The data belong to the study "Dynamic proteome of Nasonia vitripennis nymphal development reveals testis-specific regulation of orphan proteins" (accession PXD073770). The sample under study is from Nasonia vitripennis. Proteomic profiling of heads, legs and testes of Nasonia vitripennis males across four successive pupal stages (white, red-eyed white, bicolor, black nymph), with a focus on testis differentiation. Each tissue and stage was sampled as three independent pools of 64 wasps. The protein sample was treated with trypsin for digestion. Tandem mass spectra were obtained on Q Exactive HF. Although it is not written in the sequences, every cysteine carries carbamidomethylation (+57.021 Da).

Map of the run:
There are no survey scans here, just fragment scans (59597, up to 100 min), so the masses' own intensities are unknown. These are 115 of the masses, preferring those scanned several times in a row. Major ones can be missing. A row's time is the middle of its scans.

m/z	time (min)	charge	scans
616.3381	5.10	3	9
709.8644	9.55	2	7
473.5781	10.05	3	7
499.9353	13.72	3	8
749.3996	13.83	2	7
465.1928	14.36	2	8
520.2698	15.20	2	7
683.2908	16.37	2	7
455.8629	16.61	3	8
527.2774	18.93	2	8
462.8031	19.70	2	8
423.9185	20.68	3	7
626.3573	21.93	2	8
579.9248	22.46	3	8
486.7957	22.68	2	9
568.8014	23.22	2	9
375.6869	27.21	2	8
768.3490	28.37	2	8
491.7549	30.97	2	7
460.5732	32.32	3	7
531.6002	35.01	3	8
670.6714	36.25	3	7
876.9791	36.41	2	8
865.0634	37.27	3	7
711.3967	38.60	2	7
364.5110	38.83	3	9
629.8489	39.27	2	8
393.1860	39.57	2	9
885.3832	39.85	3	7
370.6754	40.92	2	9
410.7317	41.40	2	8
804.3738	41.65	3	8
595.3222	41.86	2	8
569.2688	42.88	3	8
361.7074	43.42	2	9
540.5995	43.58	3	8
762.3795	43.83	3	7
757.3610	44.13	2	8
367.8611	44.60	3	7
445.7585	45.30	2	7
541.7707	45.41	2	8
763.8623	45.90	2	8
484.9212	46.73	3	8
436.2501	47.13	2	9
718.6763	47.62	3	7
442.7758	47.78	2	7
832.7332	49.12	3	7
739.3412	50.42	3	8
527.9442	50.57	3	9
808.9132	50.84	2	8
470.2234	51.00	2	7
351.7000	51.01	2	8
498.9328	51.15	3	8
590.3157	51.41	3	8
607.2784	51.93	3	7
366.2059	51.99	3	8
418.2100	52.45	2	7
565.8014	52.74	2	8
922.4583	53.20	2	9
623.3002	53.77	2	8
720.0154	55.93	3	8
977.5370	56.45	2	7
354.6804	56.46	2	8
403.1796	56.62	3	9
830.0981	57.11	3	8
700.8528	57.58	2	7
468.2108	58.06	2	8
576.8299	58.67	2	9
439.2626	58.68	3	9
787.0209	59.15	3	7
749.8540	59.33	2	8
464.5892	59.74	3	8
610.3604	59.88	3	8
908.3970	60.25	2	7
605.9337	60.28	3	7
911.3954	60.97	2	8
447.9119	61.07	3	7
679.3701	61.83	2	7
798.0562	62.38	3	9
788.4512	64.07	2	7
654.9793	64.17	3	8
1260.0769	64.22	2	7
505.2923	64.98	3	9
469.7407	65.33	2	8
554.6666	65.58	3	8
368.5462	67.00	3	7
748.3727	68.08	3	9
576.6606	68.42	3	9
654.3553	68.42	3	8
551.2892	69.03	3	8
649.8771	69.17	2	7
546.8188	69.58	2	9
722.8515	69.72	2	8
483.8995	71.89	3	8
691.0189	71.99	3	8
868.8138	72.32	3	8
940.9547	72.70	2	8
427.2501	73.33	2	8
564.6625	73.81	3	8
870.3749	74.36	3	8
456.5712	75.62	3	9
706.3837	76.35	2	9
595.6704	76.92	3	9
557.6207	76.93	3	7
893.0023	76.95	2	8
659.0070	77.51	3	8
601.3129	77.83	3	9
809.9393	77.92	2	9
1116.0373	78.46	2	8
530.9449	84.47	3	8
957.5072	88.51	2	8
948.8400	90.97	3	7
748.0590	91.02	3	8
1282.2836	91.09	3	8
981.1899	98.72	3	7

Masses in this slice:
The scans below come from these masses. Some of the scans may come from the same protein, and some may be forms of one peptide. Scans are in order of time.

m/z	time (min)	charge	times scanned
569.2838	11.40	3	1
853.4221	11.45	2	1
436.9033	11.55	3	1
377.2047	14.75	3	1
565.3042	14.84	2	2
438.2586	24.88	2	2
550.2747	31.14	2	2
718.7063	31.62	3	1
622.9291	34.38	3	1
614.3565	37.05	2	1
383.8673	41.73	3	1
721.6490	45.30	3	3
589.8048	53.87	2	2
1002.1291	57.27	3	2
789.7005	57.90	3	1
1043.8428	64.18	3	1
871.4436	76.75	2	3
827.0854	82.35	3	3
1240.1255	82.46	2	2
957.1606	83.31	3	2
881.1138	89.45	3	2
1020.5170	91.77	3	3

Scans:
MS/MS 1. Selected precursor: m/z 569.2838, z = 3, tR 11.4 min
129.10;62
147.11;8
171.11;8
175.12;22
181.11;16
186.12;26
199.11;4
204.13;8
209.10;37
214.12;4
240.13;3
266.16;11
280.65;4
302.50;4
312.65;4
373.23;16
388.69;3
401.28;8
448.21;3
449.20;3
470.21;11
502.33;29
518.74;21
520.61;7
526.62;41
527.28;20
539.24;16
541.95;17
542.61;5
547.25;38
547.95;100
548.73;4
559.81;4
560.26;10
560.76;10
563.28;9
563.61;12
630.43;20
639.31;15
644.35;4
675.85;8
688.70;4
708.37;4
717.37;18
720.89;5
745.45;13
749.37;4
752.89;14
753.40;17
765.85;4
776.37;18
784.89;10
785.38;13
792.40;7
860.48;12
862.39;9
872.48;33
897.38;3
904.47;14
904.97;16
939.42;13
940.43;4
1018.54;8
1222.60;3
Ion assignments:
175.12,y1
181.11,a2
209.10,b2
373.23,y6++
401.28,y3
502.33,y4
547.95,parent-CH4SO+++
563.28,parent-H2O+++
563.61,parent-NH3+++
630.43,y5
675.85,y12++
745.45,y6
749.37,y13++
752.89,y14-CH4SO++
753.40,y14-CH4SO++ iso1
776.37,y14-NH3++
784.89,y14++
785.38,y14++ iso1
860.48,y7
897.38,b9-CH4SO
1018.54,y9
1222.60,y11
Ranked matches:
1. HAM[+15.9949]KGM[+15.9949]GTDDKTLIR (secure, 99%)
From: Annexin (100113566, A0A7M7QYY0)

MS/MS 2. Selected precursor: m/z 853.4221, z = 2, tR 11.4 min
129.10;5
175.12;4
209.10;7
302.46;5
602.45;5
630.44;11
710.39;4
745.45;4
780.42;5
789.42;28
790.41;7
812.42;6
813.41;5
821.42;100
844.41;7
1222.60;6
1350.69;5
The same neutral mass as scan 1, in a different charge state and at about the same time. The peaks in common include that scan's b2, y1, y5, y6 and y11.
Ion assignments:
175.12,y1
209.10,b2
630.44,y5
745.45,y6
821.42,parent-CH4SO++
844.41,parent-H2O++
1222.60,y11
1350.69,y12
Ranked matches:
1. HAM[+15.9949]KGM[+15.9949]GTDDKTLIR (probable, 90%)
From: Annexin (100113566, A0A7M7QYY0)

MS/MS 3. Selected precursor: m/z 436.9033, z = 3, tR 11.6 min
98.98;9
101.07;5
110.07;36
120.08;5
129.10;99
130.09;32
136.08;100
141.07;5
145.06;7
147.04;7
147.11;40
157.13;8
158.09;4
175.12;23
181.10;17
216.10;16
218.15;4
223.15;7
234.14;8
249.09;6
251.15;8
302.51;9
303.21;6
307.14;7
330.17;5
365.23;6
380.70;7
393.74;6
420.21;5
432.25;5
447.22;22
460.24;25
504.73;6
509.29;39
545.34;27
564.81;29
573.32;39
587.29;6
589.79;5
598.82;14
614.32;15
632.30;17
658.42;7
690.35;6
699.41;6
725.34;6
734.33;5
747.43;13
Ion assignments:
101.07,immonium Q
110.07,immonium H
136.08,immonium Y
158.09,y1-NH3
175.12,y1
330.17,b5++
447.22,b7++
509.29,y8++
564.81,y9-NH3++
573.32,y9++
747.43,y6
Ranked matches:
1. YQNRPPHQIR (secure, 98%)
From: Nuclear receptor-binding protein homolog (A0A7M7GC41)

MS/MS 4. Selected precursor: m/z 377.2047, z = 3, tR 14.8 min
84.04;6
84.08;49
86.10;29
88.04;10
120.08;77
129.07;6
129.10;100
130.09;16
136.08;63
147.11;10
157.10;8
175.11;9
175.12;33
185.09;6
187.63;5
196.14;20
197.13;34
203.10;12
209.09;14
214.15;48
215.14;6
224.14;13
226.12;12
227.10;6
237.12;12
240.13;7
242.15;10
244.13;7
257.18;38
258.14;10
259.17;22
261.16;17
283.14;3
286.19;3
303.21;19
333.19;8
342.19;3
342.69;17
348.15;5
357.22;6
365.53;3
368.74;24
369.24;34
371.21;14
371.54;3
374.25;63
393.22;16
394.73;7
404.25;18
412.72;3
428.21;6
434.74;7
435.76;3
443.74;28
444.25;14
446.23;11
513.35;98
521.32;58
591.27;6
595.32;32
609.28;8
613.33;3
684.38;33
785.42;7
Ion assignments:
84.08,immonium K-NH3
88.04,a1
120.08,immonium F
136.08,immonium Y
175.11,internal TT-CO
175.12,y1
185.09,internal TT-H2O
187.63,y3++
203.10,internal TT
226.12,b2-H2O
227.10,b2-NH3
244.13,b2
261.16,y4++
286.19,y2-NH3
303.21,y2
342.69,y5++
357.22,y3-NH3
374.25,y3
393.22,y6++
428.21,b4-H2O
434.74,y7-H2O++
443.74,y7++
446.23,b4
521.32,y4
591.27,b5-H2O
609.28,b5
684.38,y5
785.42,y6
Ranked matches:
1. DKTTYFAKR (secure, 99%)
From: Annexin (100113566, A0A7M7QYY0)

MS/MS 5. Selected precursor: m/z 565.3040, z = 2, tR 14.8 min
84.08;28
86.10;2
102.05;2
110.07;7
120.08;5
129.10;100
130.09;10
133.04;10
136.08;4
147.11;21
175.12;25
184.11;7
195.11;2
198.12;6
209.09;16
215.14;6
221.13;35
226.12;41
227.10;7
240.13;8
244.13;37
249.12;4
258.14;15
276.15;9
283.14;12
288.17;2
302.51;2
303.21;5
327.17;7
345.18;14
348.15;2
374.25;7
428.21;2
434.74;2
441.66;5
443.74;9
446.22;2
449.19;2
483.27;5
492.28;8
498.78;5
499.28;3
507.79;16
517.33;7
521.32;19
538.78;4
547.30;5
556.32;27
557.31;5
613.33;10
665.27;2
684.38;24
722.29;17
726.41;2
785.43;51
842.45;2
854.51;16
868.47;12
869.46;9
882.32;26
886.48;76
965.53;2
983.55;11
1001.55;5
The same neutral mass as scan 4, at another charge and at about the same time. The peaks in common include that scan's b4, y1, y2, y3, y4, y5, y6 and y7++.
Ion assignments:
84.08,immonium K-NH3
120.08,immonium F
136.08,immonium Y
175.12,y1
226.12,b2-H2O
227.10,b2-NH3
244.13,b2
303.21,y2
327.17,b3-H2O
345.18,b3
374.25,y3
428.21,b4-H2O
434.74,y7-H2O++
443.74,y7++
446.22,b4
498.78,y8-H2O++
499.28,y8-NH3++
507.79,y8++
521.32,y4
684.38,y5
785.43,y6
868.47,y7-H2O
886.48,y7
Ranked matches:
1. DKTTYFAKR (secure, 99%)
From: Annexin (100113566, A0A7M7QYY0)
Probably mixed in: EIVRDIKEK [z=2] - y1 147.11, y2 276.15, y4 517.33, b5 613.33, b6 726.41, b7 854.51, b8 983.55

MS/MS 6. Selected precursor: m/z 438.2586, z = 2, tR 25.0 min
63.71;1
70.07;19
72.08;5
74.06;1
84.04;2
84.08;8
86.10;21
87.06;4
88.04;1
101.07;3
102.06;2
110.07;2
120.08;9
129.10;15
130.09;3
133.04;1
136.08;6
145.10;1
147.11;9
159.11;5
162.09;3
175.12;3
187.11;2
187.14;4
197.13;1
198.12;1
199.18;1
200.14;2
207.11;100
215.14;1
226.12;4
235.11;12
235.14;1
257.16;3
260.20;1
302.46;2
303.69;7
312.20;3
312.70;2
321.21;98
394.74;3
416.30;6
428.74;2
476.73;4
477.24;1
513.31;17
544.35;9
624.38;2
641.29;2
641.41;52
Ion assignments:
70.07,immonium P
84.04,immonium Q-NH3
84.08,immonium K-NH3
86.10,immonium L/I
101.07,immonium Q
120.08,immonium F
129.10,y1-H2O
130.09,y1-NH3
147.11,y1
198.12,internal PQ-CO
207.11,a2
226.12,internal PQ
235.11,b2
312.70,y5-NH3++
321.21,y5++
394.74,y6++
416.30,y3
544.35,y4
624.38,y5-NH3
641.41,y5
Ranked matches:
1. SFPQLRK (secure, 99%)
From: Annexin (100113566, A0A7M7QYY0)

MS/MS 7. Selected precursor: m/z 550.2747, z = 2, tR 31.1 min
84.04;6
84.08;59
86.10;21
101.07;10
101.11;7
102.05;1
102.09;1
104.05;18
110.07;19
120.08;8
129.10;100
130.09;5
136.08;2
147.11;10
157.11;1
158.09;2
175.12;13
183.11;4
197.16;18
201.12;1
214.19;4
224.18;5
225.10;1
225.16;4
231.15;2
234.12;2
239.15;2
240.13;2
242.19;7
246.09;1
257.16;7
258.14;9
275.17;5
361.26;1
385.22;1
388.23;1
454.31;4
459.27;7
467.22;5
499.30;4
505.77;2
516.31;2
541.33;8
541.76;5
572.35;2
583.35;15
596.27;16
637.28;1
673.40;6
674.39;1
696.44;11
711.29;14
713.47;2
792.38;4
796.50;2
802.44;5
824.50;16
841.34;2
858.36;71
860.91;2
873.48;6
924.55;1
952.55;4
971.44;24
Ion assignments:
84.04,immonium E-H2O
84.08,immonium K-NH3
86.10,immonium L/I
101.11,a1
102.05,immonium E
120.08,immonium F
136.08,immonium Y
157.11,y1-H2O
158.09,y1-NH3
175.12,y1
214.19,a2
224.18,b2-H2O
225.16,b2-NH3
242.19,b2
361.26,a3
467.22,y3
541.76,parent-NH3++
596.27,y4
711.29,y5
841.34,y6-NH3
858.36,y6
971.44,y7
Ranked matches:
1. KIFDEYER (secure, 99%)
From: Annexin (100113566, A0A7M7QYY0)

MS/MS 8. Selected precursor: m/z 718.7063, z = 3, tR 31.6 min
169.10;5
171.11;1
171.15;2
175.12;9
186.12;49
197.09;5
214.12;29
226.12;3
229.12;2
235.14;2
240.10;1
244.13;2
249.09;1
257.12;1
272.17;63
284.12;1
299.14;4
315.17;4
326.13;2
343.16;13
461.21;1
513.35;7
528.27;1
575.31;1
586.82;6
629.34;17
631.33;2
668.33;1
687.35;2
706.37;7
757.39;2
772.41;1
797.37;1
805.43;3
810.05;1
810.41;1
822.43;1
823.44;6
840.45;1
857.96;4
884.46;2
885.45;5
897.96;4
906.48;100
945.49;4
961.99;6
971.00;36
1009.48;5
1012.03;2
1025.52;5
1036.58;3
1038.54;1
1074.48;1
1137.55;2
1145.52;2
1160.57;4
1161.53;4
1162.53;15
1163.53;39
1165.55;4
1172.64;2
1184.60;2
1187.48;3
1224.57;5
Ion assignments:
169.10,internal PA
175.12,y1
186.12,a2
197.09,b2-NH3
214.12,b2
226.12,internal QP
229.12,internal VE
257.12,internal QQ
315.17,y5++
326.13,b3-NH3
343.16,b3
629.34,y5
757.39,y6
822.43,y13++
885.45,y7
897.96,y15-NH3++
906.48,y15++
961.99,y16-H2O++
971.00,y16++
1012.03,y17-NH3++
Ranked matches:
1. NVEPATRPYLQQQPTQQR (probable, 90%)
From: Nuclear receptor-binding protein homolog (A0A7M7GC41)

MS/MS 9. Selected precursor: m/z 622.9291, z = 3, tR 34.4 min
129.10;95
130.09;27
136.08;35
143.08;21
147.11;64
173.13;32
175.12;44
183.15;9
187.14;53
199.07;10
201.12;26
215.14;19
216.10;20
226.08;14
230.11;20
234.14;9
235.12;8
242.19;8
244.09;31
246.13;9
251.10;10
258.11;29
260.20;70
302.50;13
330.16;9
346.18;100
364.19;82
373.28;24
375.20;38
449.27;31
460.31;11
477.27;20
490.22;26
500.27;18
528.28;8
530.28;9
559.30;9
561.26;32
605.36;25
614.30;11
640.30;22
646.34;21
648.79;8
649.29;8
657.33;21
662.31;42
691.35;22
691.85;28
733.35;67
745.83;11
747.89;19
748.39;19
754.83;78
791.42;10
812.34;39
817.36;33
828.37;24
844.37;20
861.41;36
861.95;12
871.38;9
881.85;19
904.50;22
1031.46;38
Ion assignments:
175.12,y1
216.10,a2
226.08,b2-H2O
244.09,b2
258.11,internal ADA
375.20,y3
490.22,y4
561.26,y5
648.79,y12++
649.29,y12++ iso1
662.31,y6
733.35,y7
745.83,y14-H2O++
754.83,y14++
812.34,y15++
844.37,y8-NH3
861.41,y8
Ranked matches:
1. NEDPDVNEAQATADAER and a sodium ion in place of a proton (+21.982 Da), position not fixed by the fragments (probable, 90%)
From: Annexin (100113566, A0A7M7QYY0)

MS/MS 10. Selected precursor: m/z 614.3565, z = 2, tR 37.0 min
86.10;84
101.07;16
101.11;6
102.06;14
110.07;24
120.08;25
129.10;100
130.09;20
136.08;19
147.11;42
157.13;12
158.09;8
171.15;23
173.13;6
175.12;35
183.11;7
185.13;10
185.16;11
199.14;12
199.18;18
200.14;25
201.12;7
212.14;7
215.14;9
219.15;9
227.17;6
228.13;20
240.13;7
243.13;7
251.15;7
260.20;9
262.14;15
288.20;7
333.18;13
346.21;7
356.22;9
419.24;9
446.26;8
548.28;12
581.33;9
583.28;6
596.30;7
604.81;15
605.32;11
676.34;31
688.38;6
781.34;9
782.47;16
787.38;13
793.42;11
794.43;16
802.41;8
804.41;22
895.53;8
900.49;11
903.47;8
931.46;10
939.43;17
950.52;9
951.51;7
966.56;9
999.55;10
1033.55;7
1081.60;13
Ion assignments:
86.10,immonium L/I
101.07,immonium Q
101.11,immonium K
102.06,immonium E
129.10,a2
130.09,y1-NH3
147.11,y1
262.14,y2
333.18,y3
356.22,internal LEI
446.26,y4
895.53,b8
966.56,b9
1081.60,b10
Ranked matches:
1. GVVQRLEIADK (secure, 99%)
From: Annexin (100113566, A0A7M7QYY0)
Probably mixed in: IIQHCGTEVQQEMLR [z=3] - y1 175.12, b2 227.17, y2 288.20, y3 419.24, y4 548.28, y5 676.34, y6 804.41, y7 903.47, b8 939.43

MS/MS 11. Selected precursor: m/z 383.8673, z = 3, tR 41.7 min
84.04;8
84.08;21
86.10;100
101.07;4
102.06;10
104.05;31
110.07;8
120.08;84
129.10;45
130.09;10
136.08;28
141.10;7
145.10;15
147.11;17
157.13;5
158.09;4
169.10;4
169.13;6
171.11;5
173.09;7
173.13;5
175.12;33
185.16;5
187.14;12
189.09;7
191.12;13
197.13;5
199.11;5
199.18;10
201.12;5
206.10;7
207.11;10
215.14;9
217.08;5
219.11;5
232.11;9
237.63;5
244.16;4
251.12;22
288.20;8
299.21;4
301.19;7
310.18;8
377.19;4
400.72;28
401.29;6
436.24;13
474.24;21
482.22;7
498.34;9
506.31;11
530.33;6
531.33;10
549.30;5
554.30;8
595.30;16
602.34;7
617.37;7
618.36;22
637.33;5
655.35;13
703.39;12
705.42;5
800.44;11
Ion assignments: no assignments
Ranked matches: no peptide assigned

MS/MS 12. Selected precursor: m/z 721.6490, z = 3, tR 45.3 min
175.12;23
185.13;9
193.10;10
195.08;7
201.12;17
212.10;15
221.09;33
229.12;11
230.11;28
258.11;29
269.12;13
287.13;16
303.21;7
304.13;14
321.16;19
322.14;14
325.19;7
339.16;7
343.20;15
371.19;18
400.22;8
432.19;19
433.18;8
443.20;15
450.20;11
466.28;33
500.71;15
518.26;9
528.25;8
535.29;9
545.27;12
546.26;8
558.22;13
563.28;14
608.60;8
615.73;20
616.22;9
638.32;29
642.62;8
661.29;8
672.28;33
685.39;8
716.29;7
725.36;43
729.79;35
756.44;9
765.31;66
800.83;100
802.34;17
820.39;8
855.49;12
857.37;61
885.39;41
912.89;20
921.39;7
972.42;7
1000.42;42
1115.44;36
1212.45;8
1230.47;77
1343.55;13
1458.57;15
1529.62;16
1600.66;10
Ion assignments:
175.12,y1
185.13,internal LA
193.10,a2
201.12,internal DI-CO
212.10,internal TQ-H2O
221.09,b2
229.12,internal DI
230.11,internal TQ
258.11,internal AAD
269.12,internal GTQ-H2O
287.13,internal GTQ
303.21,y2
304.13,b3-H2O
322.14,b3
325.19,internal TQL-H2O
343.20,internal TQL
371.19,internal LAAD
400.22,internal GTQL
432.19,b4-H2O
443.20,y7++
450.20,b4
466.28,y3
500.71,y8++
535.29,a5
545.27,b5-H2O
558.22,y9++
563.28,b5
615.73,y10++
638.32,y5
672.28,y11++
725.36,y6
729.79,y12++
765.31,y13++
800.83,y14++
820.39,b8
857.37,y15++
885.39,y7
912.89,y16-NH3++
921.39,y16++
1000.42,y8
1115.44,y9
1212.45,y10-H2O
1230.47,y10
1343.55,y11
1458.57,y12
1529.62,y13
1600.66,y14
Ranked matches:
1. YGTQLAADIDDDCSGDYKR (secure, 99%)
From: a variant or close relative of Annexin (100113566, A0A7M7QYY0)

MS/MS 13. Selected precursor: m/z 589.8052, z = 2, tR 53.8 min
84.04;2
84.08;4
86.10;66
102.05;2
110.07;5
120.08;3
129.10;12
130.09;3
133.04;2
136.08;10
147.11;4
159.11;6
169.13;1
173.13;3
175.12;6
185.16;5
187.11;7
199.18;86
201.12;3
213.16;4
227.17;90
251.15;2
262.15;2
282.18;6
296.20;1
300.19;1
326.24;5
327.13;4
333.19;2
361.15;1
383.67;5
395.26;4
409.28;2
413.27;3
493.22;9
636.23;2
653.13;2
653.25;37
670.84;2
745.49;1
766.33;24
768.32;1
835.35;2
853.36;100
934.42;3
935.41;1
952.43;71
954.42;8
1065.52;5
Ion assignments:
86.10,immonium L/I
133.04,immonium C(cam)
159.11,internal VS-CO
173.13,internal SL-CO
175.12,y1
185.16,internal LV-CO
187.11,internal VS
199.18,a2
201.12,internal SL
213.16,internal LV
227.17,b2
262.15,y2
282.18,internal LVS-H2O
300.19,internal LVS
326.24,b3
327.13,y5++
333.19,y3
361.15,internal SLC
383.67,y6++
395.26,b4-H2O
413.27,b4
493.22,y4
636.23,y5-NH3
653.25,y5
766.33,y6
835.35,y7-H2O
853.36,y7
934.42,y8-H2O
935.41,y8-NH3
952.43,y8
1065.52,y9
Ranked matches:
1. LLVSLCCASR (secure, 99%)
From: Annexin (100113566, A0A7M7QYY0)

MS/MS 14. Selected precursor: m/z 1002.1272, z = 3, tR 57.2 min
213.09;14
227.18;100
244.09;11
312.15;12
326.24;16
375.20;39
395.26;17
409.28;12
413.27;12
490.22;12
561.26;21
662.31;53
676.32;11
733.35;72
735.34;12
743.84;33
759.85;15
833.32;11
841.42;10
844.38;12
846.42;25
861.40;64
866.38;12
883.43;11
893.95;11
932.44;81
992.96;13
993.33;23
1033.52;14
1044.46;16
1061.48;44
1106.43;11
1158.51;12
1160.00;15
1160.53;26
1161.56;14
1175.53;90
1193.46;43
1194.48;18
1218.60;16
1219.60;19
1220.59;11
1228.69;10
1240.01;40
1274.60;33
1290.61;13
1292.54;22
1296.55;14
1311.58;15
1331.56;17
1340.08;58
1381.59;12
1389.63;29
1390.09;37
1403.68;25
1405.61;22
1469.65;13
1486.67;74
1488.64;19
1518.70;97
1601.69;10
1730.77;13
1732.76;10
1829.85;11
Compared with scan 13, the neutral mass is about 1825.76 Da heavier. Recurring here: that scan's b2, b3 and b4. Moved by the same mass, divided by the ion's charge: scan 13's y5++ to 1240.01 (y22++ here), y6++ to 1296.55 (y23++ here).
Ion assignments:
213.09,internal DP
227.18,b2
244.09,internal NE
312.15,internal PDV
326.24,b3
375.20,y3
395.26,b4-H2O
413.27,b4
490.22,y4
561.26,y5
662.31,y6
733.35,y7
735.34,y14-NH3++
743.84,y14++
759.85,b13++
844.38,y8-NH3
846.42,b7
861.40,y8
932.44,y9
1044.46,y19++
1061.48,y10
1158.51,y11-NH3
1160.00,y21++
1175.53,y11
1240.01,y22++
1274.60,y12
1296.55,y23++
1331.56,y24-NH3++
1340.08,y24++
1389.63,y13
1403.68,b12
1469.65,y14-NH3
1486.67,y14
1518.70,b13
1601.69,y15
1730.77,b15
1829.85,b16
Ranked matches:
1. LLVSLCCASRNEDPDVNEAQATADAER (secure, 99%)
From: Annexin (100113566, A0A7M7QYY0)

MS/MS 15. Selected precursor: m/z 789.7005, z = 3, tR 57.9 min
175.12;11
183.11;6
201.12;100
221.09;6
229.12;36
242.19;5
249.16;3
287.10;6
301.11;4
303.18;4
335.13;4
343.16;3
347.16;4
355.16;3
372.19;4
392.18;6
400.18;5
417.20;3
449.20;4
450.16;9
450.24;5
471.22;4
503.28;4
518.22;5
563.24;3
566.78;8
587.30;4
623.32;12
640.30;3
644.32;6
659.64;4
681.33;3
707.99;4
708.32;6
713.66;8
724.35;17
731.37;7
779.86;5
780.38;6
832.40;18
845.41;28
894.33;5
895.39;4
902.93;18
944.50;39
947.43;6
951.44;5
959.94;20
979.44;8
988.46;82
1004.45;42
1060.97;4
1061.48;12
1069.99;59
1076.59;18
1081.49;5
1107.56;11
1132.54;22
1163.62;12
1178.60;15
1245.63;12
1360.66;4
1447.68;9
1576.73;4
Ion assignments:
175.12,y1
201.12,a2
221.09,internal YG
229.12,b2
242.19,internal IK
287.10,internal GND
303.18,y2
335.13,internal YGN
343.16,internal NDL
392.18,b3
400.18,internal GNDL
449.20,b4
450.16,internal YGND
450.24,y3
563.24,b5
566.78,y10++
587.30,y4
623.32,y11++
644.32,y5
713.66,y19+++
724.35,y13++
779.86,y14-H2O++
832.40,y7
845.41,y15++
902.93,y16++
947.43,y8
951.44,y17-NH3++
959.94,y17++
979.44,y18-H2O++
988.46,y18++
1004.45,y9
1060.97,y19-H2O++
1061.48,y19-NH3++
1069.99,y19++
1132.54,y10
1245.63,y11
1360.66,y12
1447.68,y13
1576.73,y14
Ranked matches:
1. DLYGNDLESDIKGDTSGHFQR (secure, 99%)
From: Annexin (100113566, A0A7M7QYY0)

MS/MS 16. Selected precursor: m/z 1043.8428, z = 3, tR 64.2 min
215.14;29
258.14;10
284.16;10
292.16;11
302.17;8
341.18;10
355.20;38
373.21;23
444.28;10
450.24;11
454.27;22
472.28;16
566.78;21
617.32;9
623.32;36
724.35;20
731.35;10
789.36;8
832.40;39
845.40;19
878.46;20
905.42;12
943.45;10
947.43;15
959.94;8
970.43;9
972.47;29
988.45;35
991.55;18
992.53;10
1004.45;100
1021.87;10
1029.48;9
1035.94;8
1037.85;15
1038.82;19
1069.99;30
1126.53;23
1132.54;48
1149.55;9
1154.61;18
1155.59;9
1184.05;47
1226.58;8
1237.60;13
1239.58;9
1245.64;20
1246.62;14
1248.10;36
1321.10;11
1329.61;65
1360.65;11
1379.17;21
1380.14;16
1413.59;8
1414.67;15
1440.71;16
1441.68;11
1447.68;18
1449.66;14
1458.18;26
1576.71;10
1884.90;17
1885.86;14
Against scan 15, this peptide measures about 762.43 Da heavier. Recurring here: scan 15's y12, y13, y13++, y14, y15++, y17++, y18++ and y19++. Moved by the same mass: that scan's b2 to 991.55 (b9 here), b3 to 1154.61 (b10 here).
Ion assignments:
215.14,b2
258.14,internal SAV
284.16,b3-H2O
292.16,internal YK
302.17,b3
355.20,b4-H2O
373.21,b4
444.28,a5
450.24,y3
454.27,b5-H2O
472.28,b5
566.78,y10++
617.32,b6-H2O
623.32,y11++
724.35,y13++
731.35,y6
832.40,y7
845.40,y15++
878.46,b8
943.45,y25+++
947.43,y8
959.94,y17++
972.47,y26+++
988.45,y18++
991.55,b9
1004.45,y9
1037.85,parent-H2O+++
1069.99,y19++
1126.53,y20++
1132.54,y10
1149.55,b21++
1154.61,b10
1184.05,y21++
1239.58,y22-NH3++
1245.64,y11
1248.10,y22++
1321.10,y23-NH3++
1329.61,y23++
1360.65,y12
1379.17,y24++
1414.67,y25++
1440.71,b13
1447.68,y13
1449.66,y26-NH3++
1458.18,y26++
1576.71,y14
1884.90,b17
Ranked matches:
1. TISAVYKDLYGNDLESDIKGDTSGHFQR (secure, 99%)
From: Annexin (100113566, A0A7M7QYY0)

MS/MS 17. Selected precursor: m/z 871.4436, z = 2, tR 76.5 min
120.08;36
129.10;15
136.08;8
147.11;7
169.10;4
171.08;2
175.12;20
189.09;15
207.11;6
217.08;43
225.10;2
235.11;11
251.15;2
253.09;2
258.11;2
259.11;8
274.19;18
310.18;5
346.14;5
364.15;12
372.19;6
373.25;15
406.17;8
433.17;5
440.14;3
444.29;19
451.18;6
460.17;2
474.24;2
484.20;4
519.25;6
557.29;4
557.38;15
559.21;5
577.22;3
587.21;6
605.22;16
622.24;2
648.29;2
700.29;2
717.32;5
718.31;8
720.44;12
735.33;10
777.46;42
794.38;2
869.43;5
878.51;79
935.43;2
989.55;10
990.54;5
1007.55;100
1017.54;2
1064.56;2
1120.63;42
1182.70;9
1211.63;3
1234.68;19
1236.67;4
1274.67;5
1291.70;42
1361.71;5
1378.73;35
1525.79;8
Ion assignments:
120.08,immonium F
136.08,immonium Y
175.12,y1
189.09,a2
207.11,internal FS-CO
217.08,b2
235.11,internal FS
259.11,internal SGN
274.19,y2
346.14,b3-H2O
364.15,b3
372.19,internal SGNL
373.25,y3
406.17,internal FSGN
433.17,b4-H2O
444.29,y4
451.18,b4
557.38,y5
605.22,b6-NH3
622.24,b6
717.32,b7-H2O
718.31,b7-NH3
720.44,y6
735.33,b7
777.46,y7
878.51,y8
1007.55,y9
1120.63,y10
1234.68,y11
1274.67,y12-NH3
1291.70,y12
1361.71,y13-NH3
1378.73,y13
1525.79,y14
Ranked matches:
1. SEFSGNLETGYLAVVR (secure, 99%)
From: Annexin (100113566, A0A7M7QYY0)

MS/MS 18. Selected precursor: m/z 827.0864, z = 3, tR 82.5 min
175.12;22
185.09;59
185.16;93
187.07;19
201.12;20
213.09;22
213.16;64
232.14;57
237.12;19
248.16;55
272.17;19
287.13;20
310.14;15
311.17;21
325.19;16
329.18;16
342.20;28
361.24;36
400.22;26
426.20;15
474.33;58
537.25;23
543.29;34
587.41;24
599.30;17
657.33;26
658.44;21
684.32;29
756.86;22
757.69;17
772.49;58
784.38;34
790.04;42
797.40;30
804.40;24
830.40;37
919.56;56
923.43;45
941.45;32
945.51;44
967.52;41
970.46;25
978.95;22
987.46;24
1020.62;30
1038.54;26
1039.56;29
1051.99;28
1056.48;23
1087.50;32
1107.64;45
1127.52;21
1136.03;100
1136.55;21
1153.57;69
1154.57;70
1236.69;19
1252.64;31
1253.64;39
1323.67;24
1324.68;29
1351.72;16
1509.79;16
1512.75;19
Ion assignments:
185.16,a2
213.16,b2
248.16,y2
342.20,b3
361.24,y3
474.33,y4
587.41,y5
599.30,b6
658.44,y6
772.49,y7
784.38,b8
919.56,y8
970.46,b9
1107.64,y10
1236.69,y11
1351.72,y12
1509.79,y14
Ranked matches:
1. LVEAGEGQWGTDESTFNAILITK (secure, 99%)
From: Annexin (100113566, A0A7M7QYY0)
Probably mixed in: ISQAVDAGIIFSTDSK [z=2] - b2 201.12, b3 329.18, b4 400.22, y5 537.25, y6 684.32, y7 797.40, y10 1038.54, y11 1153.57, y12 1252.64, y13 1323.67

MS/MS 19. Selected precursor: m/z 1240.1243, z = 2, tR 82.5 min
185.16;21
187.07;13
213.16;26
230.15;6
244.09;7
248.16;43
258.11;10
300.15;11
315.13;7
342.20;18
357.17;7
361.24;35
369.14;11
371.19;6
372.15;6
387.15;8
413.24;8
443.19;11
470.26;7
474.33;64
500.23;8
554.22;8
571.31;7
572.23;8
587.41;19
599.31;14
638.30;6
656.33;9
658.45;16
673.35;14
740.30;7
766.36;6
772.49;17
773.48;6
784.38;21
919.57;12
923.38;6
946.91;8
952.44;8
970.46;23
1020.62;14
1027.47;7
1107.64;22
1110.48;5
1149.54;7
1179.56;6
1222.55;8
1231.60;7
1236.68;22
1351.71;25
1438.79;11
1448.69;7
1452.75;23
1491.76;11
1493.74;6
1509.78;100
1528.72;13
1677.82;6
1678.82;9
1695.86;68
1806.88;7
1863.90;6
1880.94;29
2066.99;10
The same neutral mass as scan 18, at another charge and at about the same time. Recurring here: that scan's y5, y6, y7, y8, y10, y11, y12 and y14.
Ion assignments:
185.16,a2
187.07,internal GE
213.16,b2
230.15,y2-H2O
244.09,internal GEG
248.16,y2
258.11,internal EAG
300.15,internal VEA
315.13,internal EGQ
342.20,b3
361.24,y3
372.15,internal GEGQ
387.15,internal EAGE
413.24,b4
470.26,b5
474.33,y4
571.31,a6
587.41,y5
599.31,b6
656.33,b7
658.45,y6
772.49,y7
784.38,b8
919.57,y8
952.44,b9-H2O
970.46,b9
1020.62,y9
1027.47,b10
1107.64,y10
1231.60,parent-NH3++
1236.68,y11
1351.71,y12
1452.75,y13
1491.76,y14-H2O
1509.78,y14
1677.82,y15-H2O
1678.82,y15-NH3
1695.86,y15
1806.88,y16-NH3
1863.90,y17-NH3
1880.94,y17
2066.99,y19
Ranked matches:
1. LVEAGEGQWGTDESTFNAILITK (secure, 99%)
From: Annexin (100113566, A0A7M7QYY0)

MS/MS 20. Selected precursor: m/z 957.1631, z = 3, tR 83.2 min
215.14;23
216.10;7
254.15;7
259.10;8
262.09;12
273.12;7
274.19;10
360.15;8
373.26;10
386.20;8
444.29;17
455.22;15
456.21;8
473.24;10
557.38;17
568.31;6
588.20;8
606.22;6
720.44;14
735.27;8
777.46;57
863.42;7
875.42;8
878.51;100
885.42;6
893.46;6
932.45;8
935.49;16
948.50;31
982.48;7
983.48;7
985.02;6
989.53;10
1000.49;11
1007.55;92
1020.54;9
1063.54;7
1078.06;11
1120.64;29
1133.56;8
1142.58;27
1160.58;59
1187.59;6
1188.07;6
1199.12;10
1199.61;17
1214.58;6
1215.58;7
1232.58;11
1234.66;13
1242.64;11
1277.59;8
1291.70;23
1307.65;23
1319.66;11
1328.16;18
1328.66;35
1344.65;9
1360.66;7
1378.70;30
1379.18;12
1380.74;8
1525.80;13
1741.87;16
Against scan 17, the neutral mass is about 1127.59 Da heavier. The peaks in common include scan 17's y5, y6, y7, y8, y9, y10, y12 and y14. Shifted by that mass: that scan's b2 to 1344.65 (b13 here).
Ion assignments:
215.14,b2
254.15,b3-H2O
259.10,internal GNS
273.12,internal TGN
274.19,y2
360.15,internal TGNS
373.26,y3
386.20,b4
444.29,y4
455.22,b5-H2O
456.21,b5-NH3
473.24,b5
557.38,y5
568.31,b6-H2O
720.44,y6
777.46,y7
875.42,b17++
878.51,y8
935.49,y17++
982.48,b10-H2O
983.48,b10-NH3
985.02,y18++
989.53,y9-H2O
1000.49,b10
1007.55,y9
1020.54,y19++
1078.06,y20++
1120.64,y10
1133.56,y21-H2O++
1142.58,y21++
1199.12,y22++
1199.61,y22++ iso1
1242.64,y23++
1291.70,y12
1319.66,y25-NH3++
1328.16,y25++
1328.66,y25++ iso1
1344.65,b13
1378.70,y26++
1525.80,y14
1741.87,y16
Ranked matches:
1. ITGNSIEDAVKSEFSGNLETGYLAVVR (probable, 90%)
From: Annexin (100113566, A0A7M7QYY0)

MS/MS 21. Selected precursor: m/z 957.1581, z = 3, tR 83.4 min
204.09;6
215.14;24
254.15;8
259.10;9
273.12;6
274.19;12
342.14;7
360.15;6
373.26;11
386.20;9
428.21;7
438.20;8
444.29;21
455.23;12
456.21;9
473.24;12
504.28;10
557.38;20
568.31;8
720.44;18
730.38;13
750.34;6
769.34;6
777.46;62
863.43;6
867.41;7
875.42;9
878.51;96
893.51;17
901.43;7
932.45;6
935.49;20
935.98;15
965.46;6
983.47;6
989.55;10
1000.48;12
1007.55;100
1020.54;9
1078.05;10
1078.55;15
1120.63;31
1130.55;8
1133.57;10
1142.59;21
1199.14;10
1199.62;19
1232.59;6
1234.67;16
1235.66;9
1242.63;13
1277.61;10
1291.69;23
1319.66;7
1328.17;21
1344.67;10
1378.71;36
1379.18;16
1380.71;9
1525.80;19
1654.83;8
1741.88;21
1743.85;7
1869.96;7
Same precursor as scan 20 and at about the same time. Recurring here: that scan's y16, y17++, y19++, y20++, y21++, y22++, y23++ and y25++.
Ion assignments:
215.14,b2
254.15,b3-H2O
259.10,internal GNS
273.12,internal TGN
274.19,y2
360.15,internal TGNS
373.26,y3
386.20,b4
444.29,y4
455.23,b5-H2O
456.21,b5-NH3
473.24,b5
504.28,y9++
557.38,y5
568.31,b6-H2O
720.44,y6
777.46,y7
875.42,b17++
878.51,y8
901.43,b9
935.49,y17++
983.47,b10-NH3
989.55,y9-H2O
1000.48,b10
1007.55,y9
1020.54,y19++
1078.05,y20++
1078.55,y20++ iso1
1120.63,y10
1133.57,y21-H2O++
1142.59,y21++
1199.14,y22++
1234.67,y11
1242.63,y23++
1291.69,y12
1319.66,y25-NH3++
1328.17,y25++
1344.67,b13
1378.71,y13
1525.80,y14
1654.83,y15
1741.88,y16
1869.96,y17
Ranked matches:
1. ITGNSIEDAVKSEFSGNLETGYLAVVR (secure, 99%)
From: Annexin (100113566, A0A7M7QYY0)

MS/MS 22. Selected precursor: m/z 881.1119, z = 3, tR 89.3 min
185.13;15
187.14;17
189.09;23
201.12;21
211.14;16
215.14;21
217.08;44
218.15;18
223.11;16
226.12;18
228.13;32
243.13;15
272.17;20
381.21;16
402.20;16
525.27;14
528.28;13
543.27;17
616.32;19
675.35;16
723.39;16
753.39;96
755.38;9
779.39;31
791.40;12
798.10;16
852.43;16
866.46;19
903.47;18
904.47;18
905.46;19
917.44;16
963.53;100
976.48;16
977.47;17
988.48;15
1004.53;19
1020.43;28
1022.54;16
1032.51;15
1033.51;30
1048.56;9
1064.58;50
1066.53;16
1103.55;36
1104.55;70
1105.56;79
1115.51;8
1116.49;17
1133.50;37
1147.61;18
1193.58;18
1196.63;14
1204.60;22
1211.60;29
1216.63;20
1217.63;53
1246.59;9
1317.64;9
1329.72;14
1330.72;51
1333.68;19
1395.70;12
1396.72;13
Ion assignments:
189.09,a2
201.12,y2-NH3
217.08,b2
218.15,y2
228.13,internal LGG
381.21,y3
528.28,y4
753.39,y6
963.53,y8
1020.43,b10
1064.58,y9
1115.51,b11-H2O
1116.49,b11-NH3
1133.50,b11
1147.61,y10-CH4SO
1204.60,y22-NH3++
1211.60,y10
1246.59,b12
1317.64,b13
Ranked matches:
1. SELGGNFEDAIIALM[+15.9949]TPLPQFYAK (secure, 99%)
From: Annexin (100113566, A0A7M7QYY0)

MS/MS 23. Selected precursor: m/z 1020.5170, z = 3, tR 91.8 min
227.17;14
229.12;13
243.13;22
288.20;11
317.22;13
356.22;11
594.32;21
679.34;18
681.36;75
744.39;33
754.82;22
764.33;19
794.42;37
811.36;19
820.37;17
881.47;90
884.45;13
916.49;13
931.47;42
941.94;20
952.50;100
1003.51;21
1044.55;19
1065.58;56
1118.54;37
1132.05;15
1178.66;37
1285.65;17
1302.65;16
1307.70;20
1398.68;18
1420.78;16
Ion assignments:
227.17,internal II
243.13,b2
317.22,y3
594.32,y5
679.34,b6
681.36,y6
754.82,b15-H2O++
794.42,y7
811.36,b16-H2O++
820.37,b16++
881.47,y8
952.50,y9
1065.58,y10
1178.66,y11
1307.70,y12
1420.78,y13
Ranked matches:
1. ELHDAISGAGTDEETIIEILASLSNYGIK (probable, 90%)
From: Annexin (100113566, A0A7M7QYY0)

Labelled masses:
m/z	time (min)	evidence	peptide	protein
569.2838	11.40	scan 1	HAM[+15.9949]KGM[+15.9949]GTDDKTLIR	Annexin (A0A7M7QYY0)
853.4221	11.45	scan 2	HAM[+15.9949]KGM[+15.9949]GTDDKTLIR	Annexin (A0A7M7QYY0)
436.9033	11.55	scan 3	YQNRPPHQIR	Nuclear receptor-binding protein homolog (A0A7M7GC41)
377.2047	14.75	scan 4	DKTTYFAKR	Annexin (A0A7M7QYY0)
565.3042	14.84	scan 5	DKTTYFAKR	Annexin (A0A7M7QYY0)
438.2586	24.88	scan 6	SFPQLRK	Annexin (A0A7M7QYY0)
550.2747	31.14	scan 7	KIFDEYER	Annexin (A0A7M7QYY0)
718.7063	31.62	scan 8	NVEPATRPYLQQQPTQQR	Nuclear receptor-binding protein homolog (A0A7M7GC41)
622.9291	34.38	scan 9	NEDPDVNEAQATADAER and a sodium ion in place of a proton (+21.982 Da), position not fixed by the fragments	Annexin (A0A7M7QYY0)
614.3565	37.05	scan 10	GVVQRLEIADK	Annexin (A0A7M7QYY0)
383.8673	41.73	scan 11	unknown	-
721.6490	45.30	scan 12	YGTQLAADIDDDCSGDYKR	a variant or close relative of Annexin (A0A7M7QYY0)
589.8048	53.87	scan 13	LLVSLCCASR	Annexin (A0A7M7QYY0)
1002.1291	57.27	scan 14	LLVSLCCASRNEDPDVNEAQATADAER	Annexin (A0A7M7QYY0)
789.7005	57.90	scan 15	DLYGNDLESDIKGDTSGHFQR	Annexin (A0A7M7QYY0)
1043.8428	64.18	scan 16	TISAVYKDLYGNDLESDIKGDTSGHFQR	Annexin (A0A7M7QYY0)
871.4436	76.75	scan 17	SEFSGNLETGYLAVVR	Annexin (A0A7M7QYY0)
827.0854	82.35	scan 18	LVEAGEGQWGTDESTFNAILITK	Annexin (A0A7M7QYY0)
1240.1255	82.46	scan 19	LVEAGEGQWGTDESTFNAILITK	Annexin (A0A7M7QYY0)
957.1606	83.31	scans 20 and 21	ITGNSIEDAVKSEFSGNLETGYLAVVR	Annexin (A0A7M7QYY0)
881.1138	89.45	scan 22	SELGGNFEDAIIALM[+15.9949]TPLPQFYAK	Annexin (A0A7M7QYY0)
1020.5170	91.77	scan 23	ELHDAISGAGTDEETIIEILASLSNYGIK	Annexin (A0A7M7QYY0)

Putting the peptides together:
- Scans 1, 2, 4, 5, 6, 7, 9, 10, 12, 13, 14, 15, 16, 17, 18, 19, 20, 21, 22 and 23: 16 peptides of Annexin (100113566, A0A7M7QYY0) or of its close relatives.
- Scans 3 and 8: 2 peptides of Nuclear receptor-binding protein homolog (A0A7M7GC41). These scans cover residues 373-382 and 566-583 of its 601 residues.